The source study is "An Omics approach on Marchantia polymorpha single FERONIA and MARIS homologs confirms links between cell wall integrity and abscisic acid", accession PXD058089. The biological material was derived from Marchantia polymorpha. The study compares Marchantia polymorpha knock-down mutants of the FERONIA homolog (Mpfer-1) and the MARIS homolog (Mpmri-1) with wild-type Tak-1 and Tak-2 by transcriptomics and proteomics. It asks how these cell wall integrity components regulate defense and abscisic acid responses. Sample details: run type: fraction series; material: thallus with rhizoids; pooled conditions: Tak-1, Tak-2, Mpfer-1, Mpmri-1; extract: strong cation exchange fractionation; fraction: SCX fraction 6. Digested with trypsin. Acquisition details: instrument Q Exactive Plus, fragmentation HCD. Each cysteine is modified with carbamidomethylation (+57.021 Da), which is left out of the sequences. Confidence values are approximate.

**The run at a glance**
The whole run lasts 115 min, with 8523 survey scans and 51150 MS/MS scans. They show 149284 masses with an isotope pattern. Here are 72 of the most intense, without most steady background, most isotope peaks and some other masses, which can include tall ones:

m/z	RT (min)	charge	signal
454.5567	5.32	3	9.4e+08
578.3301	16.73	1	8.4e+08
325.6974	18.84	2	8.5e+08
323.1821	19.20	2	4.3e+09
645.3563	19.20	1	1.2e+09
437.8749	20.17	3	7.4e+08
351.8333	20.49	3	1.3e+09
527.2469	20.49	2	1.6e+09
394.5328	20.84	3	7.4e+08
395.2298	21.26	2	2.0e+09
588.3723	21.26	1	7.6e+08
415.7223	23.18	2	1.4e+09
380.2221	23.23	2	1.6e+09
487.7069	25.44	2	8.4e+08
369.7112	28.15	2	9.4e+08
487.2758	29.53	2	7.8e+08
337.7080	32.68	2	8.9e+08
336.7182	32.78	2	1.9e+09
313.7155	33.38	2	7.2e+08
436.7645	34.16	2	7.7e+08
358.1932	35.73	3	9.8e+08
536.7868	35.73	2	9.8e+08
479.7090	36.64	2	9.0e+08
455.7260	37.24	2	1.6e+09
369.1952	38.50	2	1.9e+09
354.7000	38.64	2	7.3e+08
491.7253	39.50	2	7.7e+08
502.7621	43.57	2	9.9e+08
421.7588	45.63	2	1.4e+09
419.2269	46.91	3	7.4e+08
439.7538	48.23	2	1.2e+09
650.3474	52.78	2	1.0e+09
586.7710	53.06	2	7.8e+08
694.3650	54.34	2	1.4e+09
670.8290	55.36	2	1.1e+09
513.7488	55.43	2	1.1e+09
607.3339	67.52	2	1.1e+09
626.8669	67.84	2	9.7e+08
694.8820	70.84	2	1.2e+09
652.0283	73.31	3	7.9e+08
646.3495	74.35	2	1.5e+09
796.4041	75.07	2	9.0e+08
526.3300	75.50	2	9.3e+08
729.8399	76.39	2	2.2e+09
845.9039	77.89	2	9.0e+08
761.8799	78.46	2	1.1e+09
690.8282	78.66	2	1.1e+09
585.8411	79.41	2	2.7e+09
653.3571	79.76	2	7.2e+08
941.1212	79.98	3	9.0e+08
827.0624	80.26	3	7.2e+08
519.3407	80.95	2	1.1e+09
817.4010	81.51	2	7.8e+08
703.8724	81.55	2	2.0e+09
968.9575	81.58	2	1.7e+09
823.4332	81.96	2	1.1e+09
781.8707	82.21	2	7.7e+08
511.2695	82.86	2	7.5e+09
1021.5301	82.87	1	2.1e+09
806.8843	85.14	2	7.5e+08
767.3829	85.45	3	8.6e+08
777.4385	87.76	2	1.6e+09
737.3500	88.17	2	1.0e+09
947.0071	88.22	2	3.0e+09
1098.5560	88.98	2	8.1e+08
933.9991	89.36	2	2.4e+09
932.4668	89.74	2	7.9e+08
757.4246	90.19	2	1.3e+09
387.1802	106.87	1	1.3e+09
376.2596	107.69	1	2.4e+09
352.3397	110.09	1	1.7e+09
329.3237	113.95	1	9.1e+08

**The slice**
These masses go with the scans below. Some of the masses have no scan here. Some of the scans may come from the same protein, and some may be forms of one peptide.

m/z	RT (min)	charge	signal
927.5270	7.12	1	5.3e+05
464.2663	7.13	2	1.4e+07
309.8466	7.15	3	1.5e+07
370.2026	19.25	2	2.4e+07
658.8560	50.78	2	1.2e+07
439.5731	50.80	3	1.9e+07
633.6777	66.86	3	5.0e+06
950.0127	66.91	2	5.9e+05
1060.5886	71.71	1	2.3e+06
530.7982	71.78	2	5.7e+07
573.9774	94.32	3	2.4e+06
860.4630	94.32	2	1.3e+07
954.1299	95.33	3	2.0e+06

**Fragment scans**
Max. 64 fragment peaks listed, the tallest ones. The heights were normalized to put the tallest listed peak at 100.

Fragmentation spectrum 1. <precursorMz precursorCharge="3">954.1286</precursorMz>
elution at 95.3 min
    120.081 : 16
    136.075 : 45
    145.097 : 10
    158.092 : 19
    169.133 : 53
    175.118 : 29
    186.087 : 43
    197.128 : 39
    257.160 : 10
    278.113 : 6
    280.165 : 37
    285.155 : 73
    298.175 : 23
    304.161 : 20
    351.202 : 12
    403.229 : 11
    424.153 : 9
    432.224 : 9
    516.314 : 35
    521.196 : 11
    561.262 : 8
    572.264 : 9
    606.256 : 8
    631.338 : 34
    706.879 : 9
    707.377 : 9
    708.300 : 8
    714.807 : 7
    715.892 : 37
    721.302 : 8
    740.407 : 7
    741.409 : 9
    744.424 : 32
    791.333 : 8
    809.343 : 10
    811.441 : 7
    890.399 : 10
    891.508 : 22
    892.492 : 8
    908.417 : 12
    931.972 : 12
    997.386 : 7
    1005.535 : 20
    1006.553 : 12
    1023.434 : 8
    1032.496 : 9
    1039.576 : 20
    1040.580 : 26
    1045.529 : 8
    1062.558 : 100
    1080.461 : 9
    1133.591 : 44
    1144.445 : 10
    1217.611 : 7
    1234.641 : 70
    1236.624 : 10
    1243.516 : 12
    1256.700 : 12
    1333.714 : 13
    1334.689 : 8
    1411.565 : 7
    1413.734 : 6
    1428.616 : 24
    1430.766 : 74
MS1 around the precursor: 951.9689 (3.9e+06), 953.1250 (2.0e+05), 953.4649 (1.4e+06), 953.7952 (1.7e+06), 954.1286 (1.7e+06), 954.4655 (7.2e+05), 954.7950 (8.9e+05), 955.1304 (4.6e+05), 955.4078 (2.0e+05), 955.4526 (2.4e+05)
Best hit: NAVFEM(ox)TVDGYNAPVTAGNFIDLVER as its M+2 isotope
Confidence in the match: 99%
Competing matches: -
Peak identities:
* 175.118 = y1
* 304.161 = y2
* 403.229 = y3
* 516.314 = y4
* 631.338 = y5
* 744.424 = y6
* 1005.535 = y8
* 1062.558 = y9
* 1133.591 = y10
* 1234.641 = y11
* 1333.714 = y12
* 1430.766 = y13
* 715.892 = y13(2+)
* 186.087 = b2
* 285.155 = b3
* 432.224 = b4
* 561.262 = b5
* 708.300 = b6
* 809.343 = b7
* 908.417 = b8
* 1023.434 = b9
* 1080.461 = b10
* 1243.516 = b11
* 1428.616 = b13
* 1045.529 = y9-NH3
* 1217.611 = y11-NH3
* 1413.734 = y13-NH3
* 706.879 = y13-H2O(2+)
* 707.377 = y13-NH3(2+)
* 791.333 = b7-H2O
* 890.399 = b8-H2O
* 1411.565 = b13-NH3
* 158.092 = a2
* 257.160 = a3
* 169.133 = int. PV-CO
* 197.128 = int. PV
* 278.113 = int. YN
* 280.165 = int. PVT-H2O
* 298.175 = int. PVT
* 424.153 = int. FEM(ox)
* 120.081 = F immonium
* 136.075 = Y immonium

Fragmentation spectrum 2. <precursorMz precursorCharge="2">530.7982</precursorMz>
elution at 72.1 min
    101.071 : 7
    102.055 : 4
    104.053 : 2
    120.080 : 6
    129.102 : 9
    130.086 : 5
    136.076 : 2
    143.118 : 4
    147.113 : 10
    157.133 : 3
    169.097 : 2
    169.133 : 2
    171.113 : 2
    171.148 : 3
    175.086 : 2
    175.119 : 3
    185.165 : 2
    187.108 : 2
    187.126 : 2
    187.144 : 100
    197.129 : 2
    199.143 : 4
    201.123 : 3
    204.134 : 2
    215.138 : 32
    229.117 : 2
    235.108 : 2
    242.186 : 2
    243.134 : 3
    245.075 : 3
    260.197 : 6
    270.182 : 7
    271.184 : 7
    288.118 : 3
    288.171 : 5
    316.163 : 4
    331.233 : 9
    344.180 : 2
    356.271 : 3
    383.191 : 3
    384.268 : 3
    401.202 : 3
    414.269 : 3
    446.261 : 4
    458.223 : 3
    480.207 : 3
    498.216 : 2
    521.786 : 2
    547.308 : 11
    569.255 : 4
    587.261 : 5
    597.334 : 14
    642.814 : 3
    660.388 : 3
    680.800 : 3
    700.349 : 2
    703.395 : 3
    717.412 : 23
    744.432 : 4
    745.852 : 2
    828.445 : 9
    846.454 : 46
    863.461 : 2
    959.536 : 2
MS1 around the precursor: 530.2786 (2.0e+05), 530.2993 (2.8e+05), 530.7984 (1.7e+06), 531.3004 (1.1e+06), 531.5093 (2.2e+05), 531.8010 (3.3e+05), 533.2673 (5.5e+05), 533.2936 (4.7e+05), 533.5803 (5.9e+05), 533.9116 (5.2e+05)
Best hit: TLEGITDALK
Confidence in the match: 99%
Competing matches: -
Peak identities:
* 147.113 = y1
* 260.197 = y2
* 331.233 = y3
* 446.261 = y4
* 547.308 = y5
* 660.388 = y6
* 717.412 = y7
* 846.454 = y8
* 959.536 = y9
* 215.138 = b2
* 344.180 = b3
* 401.202 = b4
* 129.102 = y1-H2O
* 130.086 = y1-NH3
* 242.186 = y2-H2O
* 828.445 = y8-H2O
* 197.129 = b2-H2O
* 383.191 = b4-H2O
* 187.144 = a2
* 521.786 = precursor-H2O(2+)
* 143.118 = int. GI-CO
* 171.113 = int. GI
* 243.134 = int. LE
* 288.118 = int. TDA
* 102.055 = E immonium

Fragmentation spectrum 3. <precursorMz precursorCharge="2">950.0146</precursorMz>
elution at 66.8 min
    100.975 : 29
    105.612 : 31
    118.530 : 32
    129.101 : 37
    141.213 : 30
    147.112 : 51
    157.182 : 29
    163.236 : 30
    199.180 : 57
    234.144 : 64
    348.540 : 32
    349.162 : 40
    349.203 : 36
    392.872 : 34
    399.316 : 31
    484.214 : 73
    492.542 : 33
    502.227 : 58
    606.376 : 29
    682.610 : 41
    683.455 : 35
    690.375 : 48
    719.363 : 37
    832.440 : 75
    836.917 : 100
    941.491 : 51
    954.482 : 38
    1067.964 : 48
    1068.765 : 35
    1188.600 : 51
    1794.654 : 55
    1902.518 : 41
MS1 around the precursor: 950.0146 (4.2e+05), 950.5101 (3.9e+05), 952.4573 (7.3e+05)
Best hit: LINQNKDQILADVAESK
Confidence in the match: 90%
Competing matches: -
Peak identities:
* 147.112 = y1
* 234.144 = y2
* 719.363 = y7
* 832.440 = y8
* 1188.600 = y11
* 836.917 = y15(2+)
* 954.482 = b8
* 129.101 = y1-H2O
* 199.180 = a2
* 941.491 = precursor-NH3(2+)

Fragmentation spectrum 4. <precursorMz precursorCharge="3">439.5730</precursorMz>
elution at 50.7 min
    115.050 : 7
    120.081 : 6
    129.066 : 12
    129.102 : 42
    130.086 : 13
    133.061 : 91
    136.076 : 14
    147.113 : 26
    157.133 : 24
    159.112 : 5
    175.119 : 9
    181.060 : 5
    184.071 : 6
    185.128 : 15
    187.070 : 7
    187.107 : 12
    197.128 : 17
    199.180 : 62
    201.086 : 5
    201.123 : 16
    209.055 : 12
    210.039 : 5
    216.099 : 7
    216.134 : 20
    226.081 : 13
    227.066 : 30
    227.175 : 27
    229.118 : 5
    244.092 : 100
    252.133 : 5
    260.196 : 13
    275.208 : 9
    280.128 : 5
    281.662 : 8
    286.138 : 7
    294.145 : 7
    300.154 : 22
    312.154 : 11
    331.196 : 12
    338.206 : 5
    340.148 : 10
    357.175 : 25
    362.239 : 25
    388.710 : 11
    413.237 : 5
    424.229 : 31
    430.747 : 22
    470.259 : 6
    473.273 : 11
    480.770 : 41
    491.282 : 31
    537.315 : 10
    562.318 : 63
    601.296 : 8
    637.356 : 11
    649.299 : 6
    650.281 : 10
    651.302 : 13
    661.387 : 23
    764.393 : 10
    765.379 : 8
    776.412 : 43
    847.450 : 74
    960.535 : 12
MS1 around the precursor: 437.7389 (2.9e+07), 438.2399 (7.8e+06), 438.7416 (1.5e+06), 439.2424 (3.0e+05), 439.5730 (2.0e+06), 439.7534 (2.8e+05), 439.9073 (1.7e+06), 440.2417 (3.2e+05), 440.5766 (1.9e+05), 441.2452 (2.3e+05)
Best hit: DQILADVAESKK
Confidence in the match: 99%
Competing matches: -
Peak identities:
* 147.113 = y1
* 275.208 = y2
* 362.239 = y3
* 491.282 = y4
* 562.318 = y5
* 281.662 = y5(2+)
* 661.387 = y6
* 331.196 = y6(2+)
* 776.412 = y7
* 388.710 = y7(2+)
* 847.450 = y8
* 424.229 = y8(2+)
* 960.535 = y9
* 480.770 = y9(2+)
* 537.315 = y10(2+)
* 244.092 = b2
* 357.175 = b3
* 470.259 = b4
* 129.102 = y1-H2O
* 130.086 = y1-NH3
* 473.273 = y4-H2O
* 226.081 = b2-H2O
* 227.066 = b2-NH3
* 340.148 = b3-NH3
* 216.099 = a2
* 157.133 = int. LA-CO
* 185.128 = int. LA
* 187.070 = int. AD
* 199.180 = int. IL-CO
* 201.086 = int. AE
* 216.134 = int. SK
* 227.175 = int. IL
* 286.138 = int. ADV
* 300.154 = int. LAD
* 413.237 = int. ILAD

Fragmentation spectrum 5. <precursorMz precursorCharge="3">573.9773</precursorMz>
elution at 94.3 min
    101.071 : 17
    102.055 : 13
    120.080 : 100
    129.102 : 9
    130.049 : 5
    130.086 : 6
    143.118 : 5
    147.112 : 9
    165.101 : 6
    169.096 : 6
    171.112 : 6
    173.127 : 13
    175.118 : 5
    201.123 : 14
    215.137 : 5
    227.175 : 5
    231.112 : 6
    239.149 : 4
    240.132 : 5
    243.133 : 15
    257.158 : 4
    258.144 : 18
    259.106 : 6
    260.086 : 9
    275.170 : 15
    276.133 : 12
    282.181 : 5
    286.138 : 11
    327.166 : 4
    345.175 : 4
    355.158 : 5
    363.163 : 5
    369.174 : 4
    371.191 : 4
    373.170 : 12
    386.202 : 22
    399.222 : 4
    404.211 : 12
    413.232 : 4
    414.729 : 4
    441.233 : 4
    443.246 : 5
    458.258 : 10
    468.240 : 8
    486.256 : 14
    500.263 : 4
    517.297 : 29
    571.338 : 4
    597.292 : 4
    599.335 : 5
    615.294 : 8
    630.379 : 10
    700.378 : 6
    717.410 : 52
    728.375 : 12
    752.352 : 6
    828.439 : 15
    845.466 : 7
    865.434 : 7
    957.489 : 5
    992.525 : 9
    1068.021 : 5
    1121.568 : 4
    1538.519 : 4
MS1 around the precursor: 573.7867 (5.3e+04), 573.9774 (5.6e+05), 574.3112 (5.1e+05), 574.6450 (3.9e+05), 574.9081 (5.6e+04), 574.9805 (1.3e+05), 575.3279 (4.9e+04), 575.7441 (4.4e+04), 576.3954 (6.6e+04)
Best hit: LSDGLLEFQSLLEQK
Confidence in the match: 99%
Competing matches: -
Peak identities:
* 147.112 = y1
* 275.170 = y2
* 404.211 = y3
* 517.297 = y4
* 630.379 = y5
* 717.410 = y6
* 845.466 = y7
* 992.525 = y8
* 1121.568 = y9
* 201.123 = b2
* 373.170 = b4
* 486.256 = b5
* 599.335 = b6
* 728.375 = b7
* 129.102 = y1-H2O
* 130.086 = y1-NH3
* 257.158 = y2-H2O
* 258.144 = y2-NH3
* 386.202 = y3-H2O
* 500.263 = y4-NH3
* 700.378 = y6-NH3
* 828.439 = y7-NH3
* 414.729 = y7-NH3(2+)
* 355.158 = b4-H2O
* 468.240 = b5-H2O
* 173.127 = a2
* 345.175 = a4
* 458.258 = a5
* 571.338 = a6
* 143.118 = int. GL-CO
* 171.112 = int. GL
* 215.137 = int. LE-CO
* 227.175 = int. LL
* 243.133 = int. LE
* 260.086 = int. SDG
* 276.133 = int. FQ
* 286.138 = int. DGL
* 363.163 = int. FQS
* 371.191 = int. LEQ
* 399.222 = int. DGLL
* 443.246 = int. SLLE
* 101.071 = Q immonium
* 102.055 = E immonium
* 120.080 = F immonium

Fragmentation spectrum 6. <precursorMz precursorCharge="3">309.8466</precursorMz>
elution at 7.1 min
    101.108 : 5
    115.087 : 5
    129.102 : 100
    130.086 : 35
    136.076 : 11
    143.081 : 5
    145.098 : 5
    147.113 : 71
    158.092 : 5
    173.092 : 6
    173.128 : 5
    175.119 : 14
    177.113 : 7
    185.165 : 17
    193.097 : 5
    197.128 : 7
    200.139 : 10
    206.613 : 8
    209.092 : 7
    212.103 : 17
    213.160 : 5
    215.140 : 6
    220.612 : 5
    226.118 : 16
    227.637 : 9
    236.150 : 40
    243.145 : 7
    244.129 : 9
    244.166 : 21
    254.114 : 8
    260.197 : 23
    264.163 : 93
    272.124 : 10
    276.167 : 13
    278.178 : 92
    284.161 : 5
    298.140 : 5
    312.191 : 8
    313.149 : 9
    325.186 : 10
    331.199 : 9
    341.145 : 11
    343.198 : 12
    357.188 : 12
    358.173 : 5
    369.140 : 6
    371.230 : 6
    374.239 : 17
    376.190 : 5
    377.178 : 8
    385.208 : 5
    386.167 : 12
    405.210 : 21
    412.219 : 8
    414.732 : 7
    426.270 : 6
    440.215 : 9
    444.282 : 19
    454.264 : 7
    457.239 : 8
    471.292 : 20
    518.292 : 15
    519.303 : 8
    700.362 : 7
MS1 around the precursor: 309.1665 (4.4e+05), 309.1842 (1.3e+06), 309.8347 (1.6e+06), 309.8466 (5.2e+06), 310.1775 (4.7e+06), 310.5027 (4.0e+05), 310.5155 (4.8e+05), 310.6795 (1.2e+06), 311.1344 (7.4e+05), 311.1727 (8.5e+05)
Best hit: VKDNPNLK
Confidence in the match: 99%
Competing matches: -
Peak identities:
* 147.113 = y1
* 260.197 = y2
* 374.239 = y3
* 471.292 = y4
* 236.150 = y4(2+)
* 700.362 = y6
* 414.732 = y7(2+)
* 343.198 = b3
* 457.239 = b4
* 129.102 = y1-H2O
* 130.086 = y1-NH3
* 454.264 = y4-NH3
* 227.637 = y4-NH3(2+)
* 325.186 = b3-H2O
* 440.215 = b4-NH3
* 220.612 = b4-NH3(2+)
* 358.173 = int. KDN
* 101.108 = K immonium

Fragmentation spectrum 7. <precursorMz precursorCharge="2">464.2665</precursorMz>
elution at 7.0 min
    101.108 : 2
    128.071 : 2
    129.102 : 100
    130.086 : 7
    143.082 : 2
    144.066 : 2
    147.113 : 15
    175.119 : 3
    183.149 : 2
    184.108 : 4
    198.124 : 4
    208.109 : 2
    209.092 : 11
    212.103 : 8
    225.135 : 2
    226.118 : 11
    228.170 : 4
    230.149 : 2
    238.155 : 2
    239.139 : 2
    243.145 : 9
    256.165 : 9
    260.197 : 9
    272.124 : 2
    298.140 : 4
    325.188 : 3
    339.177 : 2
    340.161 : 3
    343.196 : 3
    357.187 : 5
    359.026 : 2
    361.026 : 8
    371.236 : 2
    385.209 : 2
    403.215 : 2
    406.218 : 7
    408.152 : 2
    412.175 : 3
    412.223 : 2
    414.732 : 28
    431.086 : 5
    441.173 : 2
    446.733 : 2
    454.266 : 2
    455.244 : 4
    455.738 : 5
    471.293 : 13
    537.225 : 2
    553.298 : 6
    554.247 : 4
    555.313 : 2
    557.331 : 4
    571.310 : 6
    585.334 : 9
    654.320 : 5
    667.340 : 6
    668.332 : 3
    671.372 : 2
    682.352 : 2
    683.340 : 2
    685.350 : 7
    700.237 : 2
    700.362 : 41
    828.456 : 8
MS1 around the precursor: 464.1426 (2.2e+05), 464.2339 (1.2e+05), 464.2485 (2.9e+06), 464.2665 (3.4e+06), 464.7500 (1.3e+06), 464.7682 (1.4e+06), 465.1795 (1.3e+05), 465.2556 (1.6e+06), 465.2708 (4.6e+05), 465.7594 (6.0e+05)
The same neutral mass as scan 6, at another charge and at about the same time. Recurring here: scan 6's b3, y1, y2, y4, y6 and y7(2+).
Best hit: VKDNPNLK
Confidence in the match: 99%
Competing matches: -
Peak identities:
* 147.113 = y1
* 260.197 = y2
* 471.293 = y4
* 585.334 = y5
* 700.362 = y6
* 828.456 = y7
* 414.732 = y7(2+)
* 228.170 = b2
* 343.196 = b3
* 668.332 = b6
* 129.102 = y1-H2O
* 130.086 = y1-NH3
* 454.266 = y4-NH3
* 682.352 = y6-H2O
* 683.340 = y6-NH3
* 406.218 = y7-NH3(2+)
* 325.188 = b3-H2O
* 441.173 = int. DNPN
* 101.108 = K immonium

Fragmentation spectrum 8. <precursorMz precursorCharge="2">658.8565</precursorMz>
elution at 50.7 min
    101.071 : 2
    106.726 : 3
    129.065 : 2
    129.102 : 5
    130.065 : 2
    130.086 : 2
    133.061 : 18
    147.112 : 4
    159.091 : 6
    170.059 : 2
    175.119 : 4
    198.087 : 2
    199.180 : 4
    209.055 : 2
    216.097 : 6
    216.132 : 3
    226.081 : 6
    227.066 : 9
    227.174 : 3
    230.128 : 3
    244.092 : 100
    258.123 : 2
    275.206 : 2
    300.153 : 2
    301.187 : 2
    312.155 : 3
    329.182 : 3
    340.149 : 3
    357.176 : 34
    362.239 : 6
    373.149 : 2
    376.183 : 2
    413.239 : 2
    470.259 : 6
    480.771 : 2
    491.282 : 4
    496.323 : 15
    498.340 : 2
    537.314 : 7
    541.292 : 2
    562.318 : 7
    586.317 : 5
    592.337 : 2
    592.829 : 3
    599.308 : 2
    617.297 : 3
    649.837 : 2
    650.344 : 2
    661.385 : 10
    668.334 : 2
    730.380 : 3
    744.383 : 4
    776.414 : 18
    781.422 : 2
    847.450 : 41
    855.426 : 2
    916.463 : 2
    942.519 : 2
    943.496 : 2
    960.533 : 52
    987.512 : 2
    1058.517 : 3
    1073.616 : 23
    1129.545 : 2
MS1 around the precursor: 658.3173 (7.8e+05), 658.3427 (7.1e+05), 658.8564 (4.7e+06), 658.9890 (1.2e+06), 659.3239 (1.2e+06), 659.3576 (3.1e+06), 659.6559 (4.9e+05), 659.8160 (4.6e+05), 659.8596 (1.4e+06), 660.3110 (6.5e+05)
Same neutral mass as scan 4, at another charge and at about the same time. Shared peaks include that scan's y4, y5, y6, y7, y8, y9, y9(2+) and y10(2+).
Best hit: DQILADVAESKK
Confidence in the match: 99%
Competing matches: -
Peak identities:
* 147.112 = y1
* 275.206 = y2
* 362.239 = y3
* 491.282 = y4
* 562.318 = y5
* 661.385 = y6
* 776.414 = y7
* 847.450 = y8
* 960.533 = y9
* 480.771 = y9(2+)
* 1073.616 = y10
* 537.314 = y10(2+)
* 244.092 = b2
* 357.176 = b3
* 470.259 = b4
* 541.292 = b5
* 129.102 = y1-H2O
* 130.086 = y1-NH3
* 942.519 = y9-H2O
* 592.337 = y11-H2O(2+)
* 592.829 = y11-NH3(2+)
* 226.081 = b2-H2O
* 227.066 = b2-NH3
* 340.149 = b3-NH3
* 216.097 = a2
* 329.182 = a3
* 650.344 = precursor-NH3(2+)
* 199.180 = int. IL-CO
* 216.132 = int. SK
* 227.174 = int. IL
* 300.153 = int. LAD
* 413.239 = int. ILAD
* 101.071 = Q immonium
Likely also present: DRPPTTLTESM(ox)LNEQAR (3+), giving y1 175.119, y5 617.297, b6 668.334, y6 730.380, b7 781.422

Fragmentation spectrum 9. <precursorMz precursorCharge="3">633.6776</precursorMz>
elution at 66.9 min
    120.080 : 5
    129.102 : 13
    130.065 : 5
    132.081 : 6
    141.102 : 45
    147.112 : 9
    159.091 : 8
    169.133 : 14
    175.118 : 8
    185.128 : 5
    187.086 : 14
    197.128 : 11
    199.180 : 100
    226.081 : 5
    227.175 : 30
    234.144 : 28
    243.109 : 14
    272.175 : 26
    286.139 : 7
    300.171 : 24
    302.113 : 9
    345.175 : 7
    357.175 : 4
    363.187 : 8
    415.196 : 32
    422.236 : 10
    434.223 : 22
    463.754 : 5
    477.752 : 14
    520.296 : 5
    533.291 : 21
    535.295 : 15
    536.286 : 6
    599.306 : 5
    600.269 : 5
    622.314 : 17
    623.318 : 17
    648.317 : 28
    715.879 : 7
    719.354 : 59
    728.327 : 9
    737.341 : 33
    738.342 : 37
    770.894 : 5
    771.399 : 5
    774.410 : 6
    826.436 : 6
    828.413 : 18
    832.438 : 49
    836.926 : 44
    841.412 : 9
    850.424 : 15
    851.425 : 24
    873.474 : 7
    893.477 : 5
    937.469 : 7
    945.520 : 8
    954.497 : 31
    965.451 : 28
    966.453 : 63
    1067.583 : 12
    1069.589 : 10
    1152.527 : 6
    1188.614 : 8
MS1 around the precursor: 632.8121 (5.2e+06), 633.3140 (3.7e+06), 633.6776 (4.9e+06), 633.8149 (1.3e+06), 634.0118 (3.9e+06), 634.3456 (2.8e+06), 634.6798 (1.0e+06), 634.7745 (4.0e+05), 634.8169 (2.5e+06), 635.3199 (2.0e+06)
Same neutral mass as scan 3, at another charge and at about the same time. Recurring here: scan 3's b8, y1, y2, y7, y8, y11 and y15(2+).
Best hit: LINQNKDQILADVAESK
Confidence in the match: 99%
Competing matches: -
Peak identities:
* 147.112 = y1
* 234.144 = y2
* 363.187 = y3
* 434.223 = y4
* 533.291 = y5
* 648.317 = y6
* 719.354 = y7
* 832.438 = y8
* 945.520 = y9
* 1188.614 = y11
* 715.879 = y13(2+)
* 836.926 = y15(2+)
* 227.175 = b2
* 826.436 = b7
* 954.497 = b8
* 477.752 = b8(2+)
* 1067.583 = b9
* 129.102 = y1-H2O
* 345.175 = y3-H2O
* 770.894 = y14-H2O(2+)
* 771.399 = y14-NH3(2+)
* 828.413 = y15-NH3(2+)
* 937.469 = b8-NH3
* 199.180 = a2
* 185.128 = int. LA
* 243.109 = int. NQ
* 286.139 = int. ADV
* 357.175 = int. DQI

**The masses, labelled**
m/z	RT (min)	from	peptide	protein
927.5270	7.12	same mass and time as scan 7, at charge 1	VKDNPNLK	peptidylprolyl isomerase (A0A176VH22)
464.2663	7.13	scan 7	VKDNPNLK	peptidylprolyl isomerase (A0A176VH22)
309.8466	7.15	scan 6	VKDNPNLK	peptidylprolyl isomerase (A0A176VH22)
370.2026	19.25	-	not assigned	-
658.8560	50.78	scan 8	DQILADVAESKK	peptidylprolyl isomerase (A0A176VH22)
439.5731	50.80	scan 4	DQILADVAESKK	peptidylprolyl isomerase (A0A176VH22)
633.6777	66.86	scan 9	LINQNKDQILADVAESK	peptidylprolyl isomerase (A0A176VH22)
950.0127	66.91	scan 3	LINQNKDQILADVAESK	peptidylprolyl isomerase (A0A176VH22)
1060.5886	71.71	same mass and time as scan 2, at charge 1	TLEGITDALK	peptidylprolyl isomerase (A0A176VH22)
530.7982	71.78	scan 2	TLEGITDALK	peptidylprolyl isomerase (A0A176VH22)
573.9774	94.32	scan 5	LSDGLLEFQSLLEQK	peptidylprolyl isomerase (A0A176VH22)
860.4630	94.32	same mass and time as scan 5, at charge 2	LSDGLLEFQSLLEQK	peptidylprolyl isomerase (A0A176VH22)
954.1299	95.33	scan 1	NAVFEM(ox)TVDGYNAPVTAGNFIDLVER as its M+2 isotope	peptidylprolyl isomerase (A0A176VH22)

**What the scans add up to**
- Scans 1, 2, 3, 4, 5, 6, 7, 8 and 9: 6 peptides of peptidylprolyl isomerase (AXG93_3818s1590, A0A176VH22). These scans cover residues 180-189, 209-226, 236-250 and 303-336 of its 494 residues.